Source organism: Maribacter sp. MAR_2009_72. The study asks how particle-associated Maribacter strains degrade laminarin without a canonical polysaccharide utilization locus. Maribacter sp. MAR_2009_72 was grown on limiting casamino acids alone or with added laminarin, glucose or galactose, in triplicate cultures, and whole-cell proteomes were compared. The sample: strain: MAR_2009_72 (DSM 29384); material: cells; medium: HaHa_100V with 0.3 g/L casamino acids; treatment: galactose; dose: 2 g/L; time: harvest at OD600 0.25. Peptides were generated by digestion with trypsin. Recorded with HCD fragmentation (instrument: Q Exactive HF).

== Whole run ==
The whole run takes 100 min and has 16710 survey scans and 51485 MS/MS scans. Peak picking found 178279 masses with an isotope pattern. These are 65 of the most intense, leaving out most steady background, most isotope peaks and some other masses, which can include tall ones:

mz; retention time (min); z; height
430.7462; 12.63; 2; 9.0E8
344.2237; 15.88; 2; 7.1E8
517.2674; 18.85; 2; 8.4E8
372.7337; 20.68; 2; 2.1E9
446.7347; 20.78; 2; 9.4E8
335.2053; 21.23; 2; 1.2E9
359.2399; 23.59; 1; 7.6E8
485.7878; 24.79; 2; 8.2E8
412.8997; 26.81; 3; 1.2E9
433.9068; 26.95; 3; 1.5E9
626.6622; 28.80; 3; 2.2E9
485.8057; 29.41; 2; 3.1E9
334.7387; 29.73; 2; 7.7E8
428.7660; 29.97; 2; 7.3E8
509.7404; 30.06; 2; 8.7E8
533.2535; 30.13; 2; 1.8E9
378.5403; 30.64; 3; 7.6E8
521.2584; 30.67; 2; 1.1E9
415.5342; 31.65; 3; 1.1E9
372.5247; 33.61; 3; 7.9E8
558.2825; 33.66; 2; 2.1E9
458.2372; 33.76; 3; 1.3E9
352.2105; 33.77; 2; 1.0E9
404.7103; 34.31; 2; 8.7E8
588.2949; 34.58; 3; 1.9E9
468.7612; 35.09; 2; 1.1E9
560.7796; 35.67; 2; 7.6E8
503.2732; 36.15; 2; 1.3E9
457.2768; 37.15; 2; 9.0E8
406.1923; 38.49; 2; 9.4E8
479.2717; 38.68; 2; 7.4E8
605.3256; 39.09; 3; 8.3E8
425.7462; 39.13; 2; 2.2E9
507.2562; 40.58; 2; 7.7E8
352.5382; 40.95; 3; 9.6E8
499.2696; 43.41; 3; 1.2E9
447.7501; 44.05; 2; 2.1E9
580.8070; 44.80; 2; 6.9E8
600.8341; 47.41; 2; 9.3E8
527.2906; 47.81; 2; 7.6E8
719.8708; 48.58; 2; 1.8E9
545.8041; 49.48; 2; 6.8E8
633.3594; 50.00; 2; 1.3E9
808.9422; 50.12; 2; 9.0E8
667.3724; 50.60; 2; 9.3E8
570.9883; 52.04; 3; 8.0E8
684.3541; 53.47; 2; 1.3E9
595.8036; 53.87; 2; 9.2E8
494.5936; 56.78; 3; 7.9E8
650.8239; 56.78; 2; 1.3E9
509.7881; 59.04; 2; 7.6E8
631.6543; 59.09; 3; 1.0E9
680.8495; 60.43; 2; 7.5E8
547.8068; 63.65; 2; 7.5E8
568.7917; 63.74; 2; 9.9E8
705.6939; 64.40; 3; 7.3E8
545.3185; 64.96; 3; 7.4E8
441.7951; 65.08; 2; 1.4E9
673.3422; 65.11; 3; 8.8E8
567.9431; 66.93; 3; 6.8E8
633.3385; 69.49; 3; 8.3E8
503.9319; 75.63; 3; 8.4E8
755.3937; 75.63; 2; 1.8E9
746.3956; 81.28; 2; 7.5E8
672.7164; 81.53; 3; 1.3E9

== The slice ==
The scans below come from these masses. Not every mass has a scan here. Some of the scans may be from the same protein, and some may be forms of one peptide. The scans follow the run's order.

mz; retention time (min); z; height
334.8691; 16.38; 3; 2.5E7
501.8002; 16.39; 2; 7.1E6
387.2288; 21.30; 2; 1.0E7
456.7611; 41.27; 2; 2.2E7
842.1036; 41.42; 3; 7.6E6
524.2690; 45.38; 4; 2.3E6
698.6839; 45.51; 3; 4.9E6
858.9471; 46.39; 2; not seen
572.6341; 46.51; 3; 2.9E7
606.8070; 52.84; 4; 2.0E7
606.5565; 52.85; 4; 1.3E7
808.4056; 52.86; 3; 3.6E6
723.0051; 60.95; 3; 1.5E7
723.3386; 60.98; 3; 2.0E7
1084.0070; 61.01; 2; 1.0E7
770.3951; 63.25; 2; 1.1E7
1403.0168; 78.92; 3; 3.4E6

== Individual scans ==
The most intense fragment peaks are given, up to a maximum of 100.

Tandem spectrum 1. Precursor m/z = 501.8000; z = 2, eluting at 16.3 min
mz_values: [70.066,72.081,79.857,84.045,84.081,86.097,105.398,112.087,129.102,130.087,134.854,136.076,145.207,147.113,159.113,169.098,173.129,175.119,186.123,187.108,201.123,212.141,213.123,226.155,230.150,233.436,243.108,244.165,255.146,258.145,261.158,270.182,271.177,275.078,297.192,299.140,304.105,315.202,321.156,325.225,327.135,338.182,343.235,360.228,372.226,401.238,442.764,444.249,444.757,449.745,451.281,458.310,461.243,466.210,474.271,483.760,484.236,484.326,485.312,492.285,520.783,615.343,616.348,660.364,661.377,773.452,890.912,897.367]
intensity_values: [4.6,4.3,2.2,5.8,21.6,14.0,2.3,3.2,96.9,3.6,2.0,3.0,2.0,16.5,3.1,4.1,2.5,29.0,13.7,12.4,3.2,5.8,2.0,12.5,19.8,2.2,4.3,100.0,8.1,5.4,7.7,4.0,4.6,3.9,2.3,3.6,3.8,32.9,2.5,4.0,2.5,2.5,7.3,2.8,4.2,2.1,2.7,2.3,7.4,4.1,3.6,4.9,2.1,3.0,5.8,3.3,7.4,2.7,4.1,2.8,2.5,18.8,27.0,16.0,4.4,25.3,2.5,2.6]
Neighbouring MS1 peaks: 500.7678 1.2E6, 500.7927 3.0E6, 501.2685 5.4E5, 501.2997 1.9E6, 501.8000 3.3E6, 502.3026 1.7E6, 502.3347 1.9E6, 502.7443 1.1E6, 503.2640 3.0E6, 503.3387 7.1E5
Fragment matches:
  147.11 y1
  261.16 y2
  360.23 y3
  474.27 y4
  660.36 y6
  773.45 y7
  451.28 y8(2+)
  230.15 b2
  343.24 b3
  129.10 y1-18
  130.09 y1-17
  442.76 y8-17(2+)
  212.14 b2-18
  213.12 b2-17
  325.23 b3-18
  72.08 V immonium
  84.08 K-17 immonium
  86.10 L/I immonium
Plausible peptides:
1. TKLSVNVNK	99%
Source protein: Pyridoxine 5'-phosphate synthase (pdxJ, A0A223V232, Maribacter cobaltidurans)

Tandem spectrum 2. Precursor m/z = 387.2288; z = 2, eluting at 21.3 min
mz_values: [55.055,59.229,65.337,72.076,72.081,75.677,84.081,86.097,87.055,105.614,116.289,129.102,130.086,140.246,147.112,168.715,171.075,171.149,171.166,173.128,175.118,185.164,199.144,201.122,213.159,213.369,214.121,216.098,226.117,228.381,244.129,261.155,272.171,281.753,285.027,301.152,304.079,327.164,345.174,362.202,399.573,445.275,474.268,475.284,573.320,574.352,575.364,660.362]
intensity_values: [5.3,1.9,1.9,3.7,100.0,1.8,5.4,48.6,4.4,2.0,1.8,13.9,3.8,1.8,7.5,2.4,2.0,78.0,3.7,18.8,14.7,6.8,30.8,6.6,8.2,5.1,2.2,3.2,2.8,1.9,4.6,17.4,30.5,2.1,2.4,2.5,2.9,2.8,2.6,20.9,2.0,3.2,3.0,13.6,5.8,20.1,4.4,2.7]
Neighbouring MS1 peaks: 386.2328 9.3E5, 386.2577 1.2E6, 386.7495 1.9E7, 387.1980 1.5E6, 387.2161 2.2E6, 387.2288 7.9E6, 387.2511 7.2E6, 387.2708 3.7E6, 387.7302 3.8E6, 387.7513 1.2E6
Compared with scan 1, this peptide measures about 229.14 Da lighter. The peaks in common include that scan's y1, y2, y4 and y6.
Fragment matches:
  147.11 y1
  261.16 y2
  474.27 y4
  660.36 y6
  201.12 b2
  129.10 y1-18
  130.09 y1-17
  244.13 y2-17
  173.13 a2
  301.15 int(SVN)
  72.08 V immonium
  84.08 K-17 immonium
  86.10 L/I immonium
  87.06 N immonium
Plausible peptides:
1. LSVNVNK	80%
Source protein: Pyridoxine 5'-phosphate synthase (pdxJ, A0A223V232, Maribacter cobaltidurans), if the peptide is right

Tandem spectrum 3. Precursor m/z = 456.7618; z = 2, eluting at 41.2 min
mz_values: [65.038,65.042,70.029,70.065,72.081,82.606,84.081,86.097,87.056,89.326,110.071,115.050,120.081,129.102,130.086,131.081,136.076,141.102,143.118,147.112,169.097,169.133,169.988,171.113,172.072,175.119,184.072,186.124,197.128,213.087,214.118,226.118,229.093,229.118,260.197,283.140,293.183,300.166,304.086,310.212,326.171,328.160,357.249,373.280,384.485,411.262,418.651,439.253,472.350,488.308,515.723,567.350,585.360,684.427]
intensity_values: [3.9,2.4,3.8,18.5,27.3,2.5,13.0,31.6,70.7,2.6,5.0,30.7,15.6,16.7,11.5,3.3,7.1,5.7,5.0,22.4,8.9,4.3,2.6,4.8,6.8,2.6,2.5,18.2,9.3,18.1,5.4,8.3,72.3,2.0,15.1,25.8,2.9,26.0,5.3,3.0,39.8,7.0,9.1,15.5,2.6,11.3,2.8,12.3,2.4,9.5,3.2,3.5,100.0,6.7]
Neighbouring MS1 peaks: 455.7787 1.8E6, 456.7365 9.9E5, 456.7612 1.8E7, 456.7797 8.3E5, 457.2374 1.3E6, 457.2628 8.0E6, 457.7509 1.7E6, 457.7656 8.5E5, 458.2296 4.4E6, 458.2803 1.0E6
Fragment matches:
  147.11 y1
  260.20 y2
  373.28 y3
  488.31 y4
  585.36 y5
  293.18 y5(2+)
  684.43 y6
  115.05 b2
  229.09 b3
  328.16 b4
  129.10 y1-18
  130.09 y1-17
  567.35 y5-18
  87.06 a2
  300.17 a4
  169.13 int(VP-28)
  172.07 int(GN)
  186.12 int(NV-28)
  197.13 int(VP)
  213.09 int(PD)
  214.12 int(NV)
  229.12 int(DL)
  326.17 int(PDL)
  439.25 int(PDLL)
  70.07 P immonium
  72.08 V immonium
  84.08 K-17 immonium
  86.10 L/I immonium
Plausible peptides:
1. GGNVPDLLK	99%
Source protein: Pyridoxine 5'-phosphate synthase (pdxJ, A0A223V232, Maribacter cobaltidurans)

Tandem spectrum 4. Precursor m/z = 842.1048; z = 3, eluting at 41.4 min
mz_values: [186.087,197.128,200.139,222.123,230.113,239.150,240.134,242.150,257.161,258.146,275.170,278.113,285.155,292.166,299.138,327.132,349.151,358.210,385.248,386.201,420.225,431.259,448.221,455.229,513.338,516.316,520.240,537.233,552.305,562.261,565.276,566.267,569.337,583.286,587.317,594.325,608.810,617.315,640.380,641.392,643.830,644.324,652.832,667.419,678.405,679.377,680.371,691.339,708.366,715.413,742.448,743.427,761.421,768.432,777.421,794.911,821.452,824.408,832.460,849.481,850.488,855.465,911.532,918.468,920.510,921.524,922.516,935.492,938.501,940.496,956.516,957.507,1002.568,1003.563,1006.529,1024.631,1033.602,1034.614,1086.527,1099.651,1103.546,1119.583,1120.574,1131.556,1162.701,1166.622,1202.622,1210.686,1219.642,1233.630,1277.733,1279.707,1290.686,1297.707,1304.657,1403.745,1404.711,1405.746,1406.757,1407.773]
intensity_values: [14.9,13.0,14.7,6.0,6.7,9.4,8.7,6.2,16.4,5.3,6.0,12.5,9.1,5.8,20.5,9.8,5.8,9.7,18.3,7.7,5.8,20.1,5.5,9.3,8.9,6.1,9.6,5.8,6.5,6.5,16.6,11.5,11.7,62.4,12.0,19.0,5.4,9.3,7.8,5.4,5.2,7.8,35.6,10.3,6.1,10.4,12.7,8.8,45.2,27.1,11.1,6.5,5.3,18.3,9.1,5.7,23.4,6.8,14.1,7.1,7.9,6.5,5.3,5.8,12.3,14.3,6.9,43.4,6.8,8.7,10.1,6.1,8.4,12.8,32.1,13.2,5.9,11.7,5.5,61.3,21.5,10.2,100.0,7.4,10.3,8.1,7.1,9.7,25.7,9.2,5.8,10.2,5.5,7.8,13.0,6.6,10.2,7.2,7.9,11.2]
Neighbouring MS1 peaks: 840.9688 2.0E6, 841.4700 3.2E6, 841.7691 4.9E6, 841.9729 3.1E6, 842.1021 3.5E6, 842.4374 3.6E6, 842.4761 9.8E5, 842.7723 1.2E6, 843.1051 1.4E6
Fragment matches:
  431.26 y4
  594.33 y5
  708.37 y6
  821.45 y7
  935.49 y8
  1006.53 y9
  1120.57 y10
  1219.64 y11
  1290.69 y12
  1404.71 y13
  200.14 b2
  569.34 b5
  640.38 b6
  768.43 b7
  855.47 b8
  956.52 b9
  1119.58 b10
  1233.63 b11
  617.32 b11(2+)
  1304.66 b12
  652.83 b12(2+)
  1403.75 b13
  794.91 b15(2+)
  691.34 y6-17
  918.47 y8-17
  1103.55 y10-17
  1202.62 y11-17
  552.31 b5-17
  938.50 b9-18
  608.81 b11-17(2+)
  643.83 b12-18(2+)
  644.32 b12-17(2+)
  186.09 int(NA)
  242.15 int(LQ)
  278.11 int(YN)
  285.16 int(NAV)
  349.15 int(YNA)
  448.22 int(YNAV)
Plausible peptides:
1. AKLQQAQSTYNAVNANINYGNIK via the M+1 peak	99%

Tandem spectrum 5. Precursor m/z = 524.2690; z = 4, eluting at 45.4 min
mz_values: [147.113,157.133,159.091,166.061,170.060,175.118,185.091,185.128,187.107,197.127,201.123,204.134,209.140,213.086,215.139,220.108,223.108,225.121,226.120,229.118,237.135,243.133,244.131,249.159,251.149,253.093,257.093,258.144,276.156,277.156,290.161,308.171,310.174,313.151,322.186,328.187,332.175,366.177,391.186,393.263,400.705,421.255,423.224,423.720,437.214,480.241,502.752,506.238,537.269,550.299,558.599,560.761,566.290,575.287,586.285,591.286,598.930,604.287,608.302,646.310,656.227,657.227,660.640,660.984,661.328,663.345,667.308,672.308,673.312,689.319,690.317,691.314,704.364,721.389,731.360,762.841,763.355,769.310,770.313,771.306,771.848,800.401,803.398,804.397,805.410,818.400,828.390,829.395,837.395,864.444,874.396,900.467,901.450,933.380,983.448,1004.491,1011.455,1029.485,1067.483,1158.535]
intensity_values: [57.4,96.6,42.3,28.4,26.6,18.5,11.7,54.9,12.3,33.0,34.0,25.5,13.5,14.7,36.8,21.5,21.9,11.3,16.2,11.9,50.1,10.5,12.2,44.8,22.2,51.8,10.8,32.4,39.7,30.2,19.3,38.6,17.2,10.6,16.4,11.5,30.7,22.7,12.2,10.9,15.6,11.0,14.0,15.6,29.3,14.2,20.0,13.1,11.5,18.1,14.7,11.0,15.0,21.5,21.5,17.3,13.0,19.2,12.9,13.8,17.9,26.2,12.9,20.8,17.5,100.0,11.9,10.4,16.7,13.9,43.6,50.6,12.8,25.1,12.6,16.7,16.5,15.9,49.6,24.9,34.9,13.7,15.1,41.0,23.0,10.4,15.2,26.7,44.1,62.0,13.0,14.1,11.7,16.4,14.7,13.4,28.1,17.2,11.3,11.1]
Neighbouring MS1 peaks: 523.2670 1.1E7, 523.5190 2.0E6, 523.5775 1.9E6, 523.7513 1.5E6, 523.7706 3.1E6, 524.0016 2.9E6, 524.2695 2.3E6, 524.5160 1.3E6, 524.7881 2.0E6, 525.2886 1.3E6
Fragment matches:
  147.11 y1
  204.13 y2
  566.29 y5
  663.35 y6
  332.18 y6(2+)
  800.40 y7
  400.71 y7(2+)
  1004.49 y9
  502.75 y9(2+)
  667.31 y12(2+)
  731.36 y13(2+)
  837.40 y15(2+)
  558.60 y15(3+)
  604.29 y16(3+)
  660.98 y18(3+)
  185.13 b2
  421.26 b4
  187.11 y2-17
  646.31 y6-17
  828.39 y15-18(2+)
  537.27 b10-17(2+)
  157.13 a2
  393.26 a4
  308.17 int(AVH)
  313.15 int(PTN)
Plausible peptides:
1. LAVHPDKDVDGFHPTNFGK	99%

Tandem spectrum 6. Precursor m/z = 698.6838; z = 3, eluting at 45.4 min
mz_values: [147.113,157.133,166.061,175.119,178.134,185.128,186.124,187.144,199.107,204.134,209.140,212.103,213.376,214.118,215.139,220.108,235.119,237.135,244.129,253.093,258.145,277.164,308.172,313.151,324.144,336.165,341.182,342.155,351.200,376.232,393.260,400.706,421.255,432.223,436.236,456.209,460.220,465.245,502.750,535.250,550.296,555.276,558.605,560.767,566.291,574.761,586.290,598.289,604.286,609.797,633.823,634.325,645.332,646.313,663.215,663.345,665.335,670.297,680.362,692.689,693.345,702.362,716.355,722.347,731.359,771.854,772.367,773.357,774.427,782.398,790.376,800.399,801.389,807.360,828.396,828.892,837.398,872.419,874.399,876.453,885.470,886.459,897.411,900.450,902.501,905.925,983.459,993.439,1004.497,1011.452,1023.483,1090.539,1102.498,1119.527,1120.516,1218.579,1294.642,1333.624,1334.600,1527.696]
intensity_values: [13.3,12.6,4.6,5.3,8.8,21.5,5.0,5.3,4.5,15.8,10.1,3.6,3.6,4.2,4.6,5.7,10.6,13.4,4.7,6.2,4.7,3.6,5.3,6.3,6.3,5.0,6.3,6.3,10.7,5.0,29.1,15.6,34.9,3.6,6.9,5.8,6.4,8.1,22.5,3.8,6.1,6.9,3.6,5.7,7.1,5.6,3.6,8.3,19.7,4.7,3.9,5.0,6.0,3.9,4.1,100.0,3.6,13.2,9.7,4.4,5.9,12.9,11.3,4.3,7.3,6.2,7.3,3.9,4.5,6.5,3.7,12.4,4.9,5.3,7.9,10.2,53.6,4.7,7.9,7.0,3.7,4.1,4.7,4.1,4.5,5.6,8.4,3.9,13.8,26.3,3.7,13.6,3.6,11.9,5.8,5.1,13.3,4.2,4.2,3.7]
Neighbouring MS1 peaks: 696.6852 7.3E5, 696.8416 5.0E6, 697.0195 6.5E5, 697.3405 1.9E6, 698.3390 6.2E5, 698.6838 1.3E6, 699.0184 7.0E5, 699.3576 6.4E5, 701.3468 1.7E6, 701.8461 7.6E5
The same neutral mass as scan 5, in a different charge state and at about the same time. Recurring here: that scan's y6, y7, y7(2+), y9, y9(2+), y13(2+), y15(2+) and y16(3+).
Fragment matches:
  147.11 y1
  204.13 y2
  351.20 y3
  465.25 y4
  566.29 y5
  663.35 y6
  800.40 y7
  400.71 y7(2+)
  1004.50 y9
  502.75 y9(2+)
  1119.53 y10
  1218.58 y11
  609.80 y11(2+)
  1333.62 y12
  731.36 y13(2+)
  837.40 y15(2+)
  905.93 y16(2+)
  604.29 y16(3+)
  185.13 b2
  421.26 b4
  876.45 b8
  1090.54 b10
  1294.64 b12
  716.36 b13(2+)
  872.42 b16(2+)
  186.12 y2-18
  645.33 y6-18
  646.31 y6-17
  782.40 y7-18
  1102.50 y10-17
  722.35 y13-18(2+)
  828.40 y15-18(2+)
  828.89 y15-17(2+)
  897.41 y16-17(2+)
  157.13 a2
  393.26 a4
  692.69 p-18(3+)
  199.11 int(PT)
  209.14 int(VH-28)
  235.12 int(HP)
  237.14 int(VH)
  244.13 int(DK)
  308.17 int(AVH)
  313.15 int(PTN)
  336.17 int(HPT)
  341.18 int(PDK)
  342.16 int(GFH)
  456.21 int(PDKD)
  460.22 int(PTNF)
  555.28 int(PDKDV)
Plausible peptides:
1. LAVHPDKDVDGFHPTNFGK	99%

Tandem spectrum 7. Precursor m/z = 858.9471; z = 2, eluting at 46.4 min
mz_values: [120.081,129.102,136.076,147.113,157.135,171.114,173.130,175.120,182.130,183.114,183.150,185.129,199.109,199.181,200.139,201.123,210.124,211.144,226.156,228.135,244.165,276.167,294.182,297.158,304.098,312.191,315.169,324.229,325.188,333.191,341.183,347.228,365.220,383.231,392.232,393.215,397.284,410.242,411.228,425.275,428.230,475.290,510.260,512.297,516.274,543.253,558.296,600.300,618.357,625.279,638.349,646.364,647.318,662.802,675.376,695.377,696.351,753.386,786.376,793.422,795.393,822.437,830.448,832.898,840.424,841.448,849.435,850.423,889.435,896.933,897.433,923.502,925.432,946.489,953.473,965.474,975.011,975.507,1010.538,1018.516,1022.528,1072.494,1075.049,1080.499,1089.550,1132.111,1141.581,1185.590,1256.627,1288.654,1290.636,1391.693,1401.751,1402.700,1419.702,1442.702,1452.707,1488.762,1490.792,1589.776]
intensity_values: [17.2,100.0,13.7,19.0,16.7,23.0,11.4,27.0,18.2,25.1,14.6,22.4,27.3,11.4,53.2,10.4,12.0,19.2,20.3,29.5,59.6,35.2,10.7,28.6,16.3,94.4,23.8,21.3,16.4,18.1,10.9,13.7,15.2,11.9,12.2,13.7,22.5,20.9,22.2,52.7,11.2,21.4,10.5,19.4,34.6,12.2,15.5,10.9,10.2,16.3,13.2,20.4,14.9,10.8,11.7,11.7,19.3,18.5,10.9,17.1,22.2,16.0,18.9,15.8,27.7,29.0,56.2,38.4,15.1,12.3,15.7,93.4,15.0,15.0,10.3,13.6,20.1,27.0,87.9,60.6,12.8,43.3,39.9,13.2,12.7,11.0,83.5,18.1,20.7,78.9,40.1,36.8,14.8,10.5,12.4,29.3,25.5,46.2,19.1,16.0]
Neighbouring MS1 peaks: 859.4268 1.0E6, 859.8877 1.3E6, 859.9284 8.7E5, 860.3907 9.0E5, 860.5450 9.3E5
Fragment matches:
  175.12 y1
  276.17 y2
  512.30 y4
  923.50 y8
  1010.54 y9
  1141.58 y10
  1288.65 y11
  1401.75 y12
  1488.76 y13
  228.14 b2
  315.17 b3
  210.12 b2-18
  297.16 b3-18
  410.24 b4-18
  411.23 b4-17
  558.30 b5-17
  200.14 a2
  849.44 p-18(2+)
  120.08 F immonium
Plausible peptides:
1. QVSIFMSPTNVHVTR via the M+1 peak	99%

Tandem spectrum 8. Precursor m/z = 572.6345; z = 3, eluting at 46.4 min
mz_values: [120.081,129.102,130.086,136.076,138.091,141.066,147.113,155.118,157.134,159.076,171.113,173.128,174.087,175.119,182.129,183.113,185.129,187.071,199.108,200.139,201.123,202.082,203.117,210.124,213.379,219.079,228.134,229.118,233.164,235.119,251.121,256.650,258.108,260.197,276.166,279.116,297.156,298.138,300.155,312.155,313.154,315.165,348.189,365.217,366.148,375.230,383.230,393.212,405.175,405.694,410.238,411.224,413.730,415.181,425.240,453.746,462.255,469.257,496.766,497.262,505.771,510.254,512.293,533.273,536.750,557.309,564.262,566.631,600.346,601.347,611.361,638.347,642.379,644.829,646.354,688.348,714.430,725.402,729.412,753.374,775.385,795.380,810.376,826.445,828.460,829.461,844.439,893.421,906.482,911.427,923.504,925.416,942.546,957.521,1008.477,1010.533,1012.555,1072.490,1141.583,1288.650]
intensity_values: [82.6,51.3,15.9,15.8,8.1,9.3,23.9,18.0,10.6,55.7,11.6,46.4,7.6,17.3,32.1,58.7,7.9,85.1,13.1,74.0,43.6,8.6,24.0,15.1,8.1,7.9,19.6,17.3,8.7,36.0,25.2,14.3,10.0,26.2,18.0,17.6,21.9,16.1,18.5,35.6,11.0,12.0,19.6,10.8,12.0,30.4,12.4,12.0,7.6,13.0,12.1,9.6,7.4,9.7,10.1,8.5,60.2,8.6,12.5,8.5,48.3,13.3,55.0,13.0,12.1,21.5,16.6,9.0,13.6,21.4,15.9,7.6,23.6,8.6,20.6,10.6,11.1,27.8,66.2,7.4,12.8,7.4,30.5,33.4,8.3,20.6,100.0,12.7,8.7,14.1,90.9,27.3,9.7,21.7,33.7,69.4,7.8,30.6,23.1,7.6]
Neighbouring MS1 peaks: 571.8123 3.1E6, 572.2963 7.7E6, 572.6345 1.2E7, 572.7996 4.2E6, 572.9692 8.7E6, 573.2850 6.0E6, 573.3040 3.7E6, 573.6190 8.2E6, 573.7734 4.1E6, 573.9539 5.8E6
Fragment matches:
  175.12 y1
  276.17 y2
  375.23 y3
  512.29 y4
  256.65 y4(2+)
  611.36 y5
  725.40 y6
  826.45 y7
  413.73 y7(2+)
  923.50 y8
  462.26 y8(2+)
  1010.53 y9
  505.77 y9(2+)
  1141.58 y10
  1288.65 y11
  644.83 y11(2+)
  228.13 b2
  315.17 b3
  906.48 y8-17
  453.75 y8-17(2+)
  496.77 y9-18(2+)
  497.26 y9-17(2+)
  210.12 b2-18
  297.16 b3-18
  298.14 b3-17
  410.24 b4-18
  411.22 b4-17
  557.31 b5-18
  688.35 b6-18
  775.39 b7-18
  200.14 a2
  566.63 p-18(3+)
  348.19 int(SIF)
  366.15 int(FMS)
  120.08 F immonium
Plausible peptides:
1. QVSIFMSPTNVHVTR	99%
Probably mixed in: KFGEAIFGDDKSFEK [z=3] - y1 147.11, y4 510.25, b5 533.27, y5 638.35, b6 646.35, y6 753.37, y9 1072.49

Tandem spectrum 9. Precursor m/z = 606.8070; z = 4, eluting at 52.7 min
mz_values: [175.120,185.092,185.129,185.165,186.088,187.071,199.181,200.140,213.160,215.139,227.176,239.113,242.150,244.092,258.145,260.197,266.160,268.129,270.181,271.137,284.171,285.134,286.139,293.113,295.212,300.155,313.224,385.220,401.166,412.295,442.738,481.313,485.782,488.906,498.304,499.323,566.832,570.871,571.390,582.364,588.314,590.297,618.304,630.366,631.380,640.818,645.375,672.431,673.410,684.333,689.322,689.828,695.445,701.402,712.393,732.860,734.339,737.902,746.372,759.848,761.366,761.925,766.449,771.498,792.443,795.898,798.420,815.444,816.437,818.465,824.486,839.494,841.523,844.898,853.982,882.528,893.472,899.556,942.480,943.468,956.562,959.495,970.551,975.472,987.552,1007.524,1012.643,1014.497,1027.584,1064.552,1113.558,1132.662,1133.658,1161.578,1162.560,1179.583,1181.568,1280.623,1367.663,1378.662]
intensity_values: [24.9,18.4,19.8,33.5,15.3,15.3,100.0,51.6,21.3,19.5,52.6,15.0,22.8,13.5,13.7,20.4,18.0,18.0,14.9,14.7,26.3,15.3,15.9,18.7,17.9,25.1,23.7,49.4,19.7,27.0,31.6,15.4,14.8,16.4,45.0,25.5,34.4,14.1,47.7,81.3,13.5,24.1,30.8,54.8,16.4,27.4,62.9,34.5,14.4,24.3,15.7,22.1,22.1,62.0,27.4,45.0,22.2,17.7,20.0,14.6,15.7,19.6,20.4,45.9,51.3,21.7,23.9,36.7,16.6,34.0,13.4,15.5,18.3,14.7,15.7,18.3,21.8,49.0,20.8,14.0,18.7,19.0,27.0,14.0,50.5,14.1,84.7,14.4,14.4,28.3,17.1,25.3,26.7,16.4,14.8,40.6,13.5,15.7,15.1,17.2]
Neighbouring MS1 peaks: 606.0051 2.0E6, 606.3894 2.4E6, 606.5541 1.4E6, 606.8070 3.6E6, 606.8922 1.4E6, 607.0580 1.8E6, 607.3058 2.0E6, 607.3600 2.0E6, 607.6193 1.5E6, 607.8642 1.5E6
Fragment matches:
  284.17 y2
  385.22 y3
  498.30 y4
  645.38 y5
  792.44 y6
  1007.52 y8
  1064.55 y9
  1179.58 y10
  590.30 y10(2+)
  1280.62 y11
  640.82 y11(2+)
  1367.66 y12
  684.33 y12(2+)
  732.86 y13(2+)
  488.91 y13(3+)
  761.37 y14(2+)
  412.30 b4
  499.32 b5
  630.37 b6
  701.40 b7
  815.44 b8
  959.50 b10
  266.16 y2-18
  1161.58 y10-18
  1162.56 y10-17
  481.31 b5-18
  798.42 b8-17
  442.74 b9-18(2+)
  942.48 b10-17
  673.41 a7
  268.13 int(PST-18)
  286.14 int(PST)
  401.17 int(PSTN[Deamidated])
Plausible peptides:
1. KGILSMANSGPSTN[Deamidated]GSQFFITHK via the M+1 peak	90%

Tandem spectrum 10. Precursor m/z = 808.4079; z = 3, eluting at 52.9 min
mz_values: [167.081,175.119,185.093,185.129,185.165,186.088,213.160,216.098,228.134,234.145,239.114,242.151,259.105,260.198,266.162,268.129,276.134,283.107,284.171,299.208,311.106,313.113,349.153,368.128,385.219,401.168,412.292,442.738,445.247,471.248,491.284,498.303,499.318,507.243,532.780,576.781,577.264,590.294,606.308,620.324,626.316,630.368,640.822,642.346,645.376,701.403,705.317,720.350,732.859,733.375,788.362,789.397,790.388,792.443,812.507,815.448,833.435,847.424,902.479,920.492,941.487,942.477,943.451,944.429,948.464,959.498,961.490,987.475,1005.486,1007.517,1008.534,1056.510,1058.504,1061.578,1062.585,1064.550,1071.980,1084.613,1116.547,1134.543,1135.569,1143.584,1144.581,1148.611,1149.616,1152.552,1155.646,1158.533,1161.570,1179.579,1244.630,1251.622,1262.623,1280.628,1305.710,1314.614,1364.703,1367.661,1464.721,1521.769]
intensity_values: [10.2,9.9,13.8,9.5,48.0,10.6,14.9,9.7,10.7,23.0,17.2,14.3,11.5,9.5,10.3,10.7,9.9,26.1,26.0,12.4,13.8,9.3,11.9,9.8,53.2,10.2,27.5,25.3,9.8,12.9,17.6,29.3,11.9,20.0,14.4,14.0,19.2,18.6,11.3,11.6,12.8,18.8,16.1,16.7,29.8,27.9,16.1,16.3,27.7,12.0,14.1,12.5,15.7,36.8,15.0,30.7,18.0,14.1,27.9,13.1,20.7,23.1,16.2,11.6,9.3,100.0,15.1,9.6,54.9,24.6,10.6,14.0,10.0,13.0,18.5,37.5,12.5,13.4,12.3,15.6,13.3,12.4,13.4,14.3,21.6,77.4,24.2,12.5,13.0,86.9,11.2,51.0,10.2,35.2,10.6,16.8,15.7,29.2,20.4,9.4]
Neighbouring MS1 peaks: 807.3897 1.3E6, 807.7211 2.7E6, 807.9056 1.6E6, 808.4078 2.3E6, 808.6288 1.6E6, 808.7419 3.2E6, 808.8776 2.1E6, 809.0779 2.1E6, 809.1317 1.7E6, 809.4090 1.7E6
Fragment matches:
  284.17 y2
  385.22 y3
  498.30 y4
  645.38 y5
  792.44 y6
  920.49 y7
  1064.55 y9
  532.78 y9(2+)
  1179.58 y10
  590.29 y10(2+)
  1280.63 y11
  640.82 y11(2+)
  1367.66 y12
  1464.72 y13
  732.86 y13(2+)
  299.21 b3
  412.29 b4
  499.32 b5
  630.37 b6
  701.40 b7
  815.45 b8
  902.48 b9
  959.50 b10
  1143.58 b12
  1244.63 b13
  266.16 y2-18
  1161.57 y10-18
  1262.62 y11-18
  442.74 b9-18(2+)
  941.49 b10-18
  942.48 b10-17
  471.25 b10-18(2+)
  167.08 int(PS-18)
  185.09 int(PS)
  186.09 int(AN)
  216.10 int(SQ)
  239.11 int(TH)
  259.11 int(NSG)
  276.13 int(QF)
  401.17 int(PSTN[Deamidated])
  445.25 int(ILSM)
  1144.58 b12 M+1
Plausible peptides:
1. KGILSMANSGPSTN[Deamidated]GSQFFITHK	99%

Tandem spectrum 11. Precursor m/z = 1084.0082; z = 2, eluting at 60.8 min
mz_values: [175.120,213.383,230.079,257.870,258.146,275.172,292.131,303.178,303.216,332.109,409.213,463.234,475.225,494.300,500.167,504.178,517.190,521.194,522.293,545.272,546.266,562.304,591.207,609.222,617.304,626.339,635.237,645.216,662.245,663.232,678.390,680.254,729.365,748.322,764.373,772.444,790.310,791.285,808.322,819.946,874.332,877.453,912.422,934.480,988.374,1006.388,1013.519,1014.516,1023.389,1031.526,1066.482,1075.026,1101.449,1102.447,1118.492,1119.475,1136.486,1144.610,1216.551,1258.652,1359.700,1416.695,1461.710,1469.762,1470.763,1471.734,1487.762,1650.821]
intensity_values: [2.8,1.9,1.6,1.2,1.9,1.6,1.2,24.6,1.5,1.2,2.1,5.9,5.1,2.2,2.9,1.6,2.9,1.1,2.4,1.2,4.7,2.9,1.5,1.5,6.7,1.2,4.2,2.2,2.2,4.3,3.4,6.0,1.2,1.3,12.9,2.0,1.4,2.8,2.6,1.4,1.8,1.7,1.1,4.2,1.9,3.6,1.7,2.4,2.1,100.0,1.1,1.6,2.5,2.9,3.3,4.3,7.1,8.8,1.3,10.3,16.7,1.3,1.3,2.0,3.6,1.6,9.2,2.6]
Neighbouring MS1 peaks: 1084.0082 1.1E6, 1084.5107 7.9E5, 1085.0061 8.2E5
Fragment matches:
  175.12 y1
  303.18 y2
  475.23 y4
  546.27 y5
  617.30 y6
  764.37 y7
  877.45 y8
  934.48 y9
  1031.53 y10
  1144.61 y11
  1258.65 y12
  1359.70 y13
  1487.76 y14
  1650.82 y15
  517.19 b5
  680.25 b6
  808.32 b7
  1023.39 b9
  1136.49 b10
  1013.52 y10-18
  1014.52 y10-17
  1469.76 y14-18
  500.17 b5-17
  662.25 b6-18
  663.23 b6-17
  790.31 b7-18
  791.29 b7-17
  1006.39 b9-17
  1118.49 b10-18
  1119.48 b10-17
  230.08 int(DN)
  292.13 int(YQ)
  332.11 int(SED)
Plausible peptides:
1. ASEDNYQTNIPGIFAAGDQR	99%

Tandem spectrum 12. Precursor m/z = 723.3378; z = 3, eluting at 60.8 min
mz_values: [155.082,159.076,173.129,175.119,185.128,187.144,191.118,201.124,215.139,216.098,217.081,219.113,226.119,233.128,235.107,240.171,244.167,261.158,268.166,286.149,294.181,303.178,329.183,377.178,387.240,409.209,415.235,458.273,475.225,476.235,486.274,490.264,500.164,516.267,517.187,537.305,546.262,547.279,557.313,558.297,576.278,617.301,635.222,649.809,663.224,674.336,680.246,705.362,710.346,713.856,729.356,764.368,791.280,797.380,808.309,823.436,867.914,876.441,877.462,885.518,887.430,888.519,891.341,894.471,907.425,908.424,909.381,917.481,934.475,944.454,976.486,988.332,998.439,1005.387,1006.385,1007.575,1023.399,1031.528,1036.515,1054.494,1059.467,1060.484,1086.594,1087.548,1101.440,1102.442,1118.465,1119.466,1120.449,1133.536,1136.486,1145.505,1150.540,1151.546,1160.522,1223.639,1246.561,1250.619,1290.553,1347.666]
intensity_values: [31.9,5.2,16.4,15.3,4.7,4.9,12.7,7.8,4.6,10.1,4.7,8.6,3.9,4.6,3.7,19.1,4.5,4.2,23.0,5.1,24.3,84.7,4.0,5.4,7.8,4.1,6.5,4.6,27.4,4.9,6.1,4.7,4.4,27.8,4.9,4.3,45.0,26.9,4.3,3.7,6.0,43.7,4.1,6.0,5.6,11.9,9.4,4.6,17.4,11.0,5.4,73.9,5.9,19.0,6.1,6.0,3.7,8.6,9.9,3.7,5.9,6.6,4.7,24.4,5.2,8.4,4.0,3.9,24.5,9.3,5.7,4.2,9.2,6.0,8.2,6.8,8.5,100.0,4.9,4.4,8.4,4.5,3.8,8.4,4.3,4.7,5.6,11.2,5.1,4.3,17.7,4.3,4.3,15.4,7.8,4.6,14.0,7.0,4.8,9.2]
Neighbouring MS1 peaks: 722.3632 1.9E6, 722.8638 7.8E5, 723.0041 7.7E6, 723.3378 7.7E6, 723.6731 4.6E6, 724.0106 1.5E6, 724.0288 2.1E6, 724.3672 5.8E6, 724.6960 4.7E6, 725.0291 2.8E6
Fragment matches:
  175.12 y1
  303.18 y2
  475.23 y4
  546.26 y5
  617.30 y6
  764.37 y7
  934.48 y9
  1031.53 y10
  516.27 y10(2+)
  159.08 b2
  517.19 b5
  680.25 b6
  808.31 b7
  1023.40 b9
  1136.49 b10
  1290.55 b12
  286.15 y2-17
  500.16 b5-17
  663.22 b6-17
  791.28 b7-17
  891.34 b8-18
  1005.39 b9-18
  1118.47 b10-18
  1119.47 b10-17
  155.08 int(PG)
  191.12 int(FA-28)
  216.10 int(TN)
  217.08 int(SE)
  219.11 int(FA)
  261.16 int(IF)
  268.17 int(IPG)
  329.18 int(TNI)
  415.24 int(PGIF)
  486.27 int(PGIFA)
  1006.39 b9-18 M+1
Plausible peptides:
1. ASEDNYQTNIPGIFAAGDQR via the M+1 peak	99%

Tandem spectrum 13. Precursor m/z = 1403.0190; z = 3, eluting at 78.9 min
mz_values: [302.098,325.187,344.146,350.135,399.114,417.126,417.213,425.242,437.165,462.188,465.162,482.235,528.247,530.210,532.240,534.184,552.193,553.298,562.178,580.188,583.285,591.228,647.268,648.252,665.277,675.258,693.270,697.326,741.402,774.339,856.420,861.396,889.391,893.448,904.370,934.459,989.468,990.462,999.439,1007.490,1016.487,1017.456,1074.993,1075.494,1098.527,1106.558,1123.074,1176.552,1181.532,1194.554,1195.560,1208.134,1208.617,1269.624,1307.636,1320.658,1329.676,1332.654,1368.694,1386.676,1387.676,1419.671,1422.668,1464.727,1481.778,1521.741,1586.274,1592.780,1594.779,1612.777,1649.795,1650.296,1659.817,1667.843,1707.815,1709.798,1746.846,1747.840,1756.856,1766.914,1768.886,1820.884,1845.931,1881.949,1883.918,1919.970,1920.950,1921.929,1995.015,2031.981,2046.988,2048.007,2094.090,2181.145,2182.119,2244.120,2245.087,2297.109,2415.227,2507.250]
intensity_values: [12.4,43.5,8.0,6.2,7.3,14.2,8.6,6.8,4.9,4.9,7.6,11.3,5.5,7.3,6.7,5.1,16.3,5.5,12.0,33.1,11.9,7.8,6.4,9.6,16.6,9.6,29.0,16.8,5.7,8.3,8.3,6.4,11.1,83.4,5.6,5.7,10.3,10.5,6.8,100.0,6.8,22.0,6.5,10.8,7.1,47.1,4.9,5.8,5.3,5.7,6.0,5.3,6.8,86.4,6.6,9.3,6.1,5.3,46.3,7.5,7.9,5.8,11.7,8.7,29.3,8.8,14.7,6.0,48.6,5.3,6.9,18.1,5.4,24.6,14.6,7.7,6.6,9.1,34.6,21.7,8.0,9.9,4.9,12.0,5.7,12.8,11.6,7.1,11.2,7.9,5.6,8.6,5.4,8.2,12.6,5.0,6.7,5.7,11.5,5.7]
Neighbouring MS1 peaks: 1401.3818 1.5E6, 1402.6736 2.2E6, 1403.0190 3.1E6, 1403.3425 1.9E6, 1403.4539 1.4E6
Fragment matches: no ion series assigned
Plausible peptides: not identified

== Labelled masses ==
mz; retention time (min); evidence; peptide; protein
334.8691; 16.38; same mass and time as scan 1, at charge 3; TKLSVNVNK; pdxJ
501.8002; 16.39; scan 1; TKLSVNVNK; pdxJ
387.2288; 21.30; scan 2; LSVNVNK (uncertain); pdxJ, if the peptide is right
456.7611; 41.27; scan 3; GGNVPDLLK; pdxJ
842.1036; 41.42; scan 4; AKLQQAQSTYNAVNANINYGNIK via the M+1 peak; -
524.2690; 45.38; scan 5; LAVHPDKDVDGFHPTNFGK; -
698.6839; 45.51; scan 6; LAVHPDKDVDGFHPTNFGK; -
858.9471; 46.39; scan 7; QVSIFMSPTNVHVTR via the M+1 peak; -
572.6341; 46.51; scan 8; QVSIFMSPTNVHVTR; -
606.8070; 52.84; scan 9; KGILSMANSGPSTN[Deamidated]GSQFFITHK via the M+1 peak; -
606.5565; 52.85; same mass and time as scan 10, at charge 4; KGILSMANSGPSTN[Deamidated]GSQFFITHK; -
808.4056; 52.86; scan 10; KGILSMANSGPSTN[Deamidated]GSQFFITHK; -
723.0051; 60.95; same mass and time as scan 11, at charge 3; ASEDNYQTNIPGIFAAGDQR; -
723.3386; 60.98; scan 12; ASEDNYQTNIPGIFAAGDQR via the M+1 peak; -
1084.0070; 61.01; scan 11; ASEDNYQTNIPGIFAAGDQR; -
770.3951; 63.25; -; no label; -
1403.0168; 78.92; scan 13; no label; -

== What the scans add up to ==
- Scans 1 and 3: 2 peptides of Pyridoxine 5'-phosphate synthase (pdxJ, A0A223V232, Maribacter cobaltidurans). These scans cover residues 2-10 and 19-27 of its 237 residues. Scan 2 may belong here too.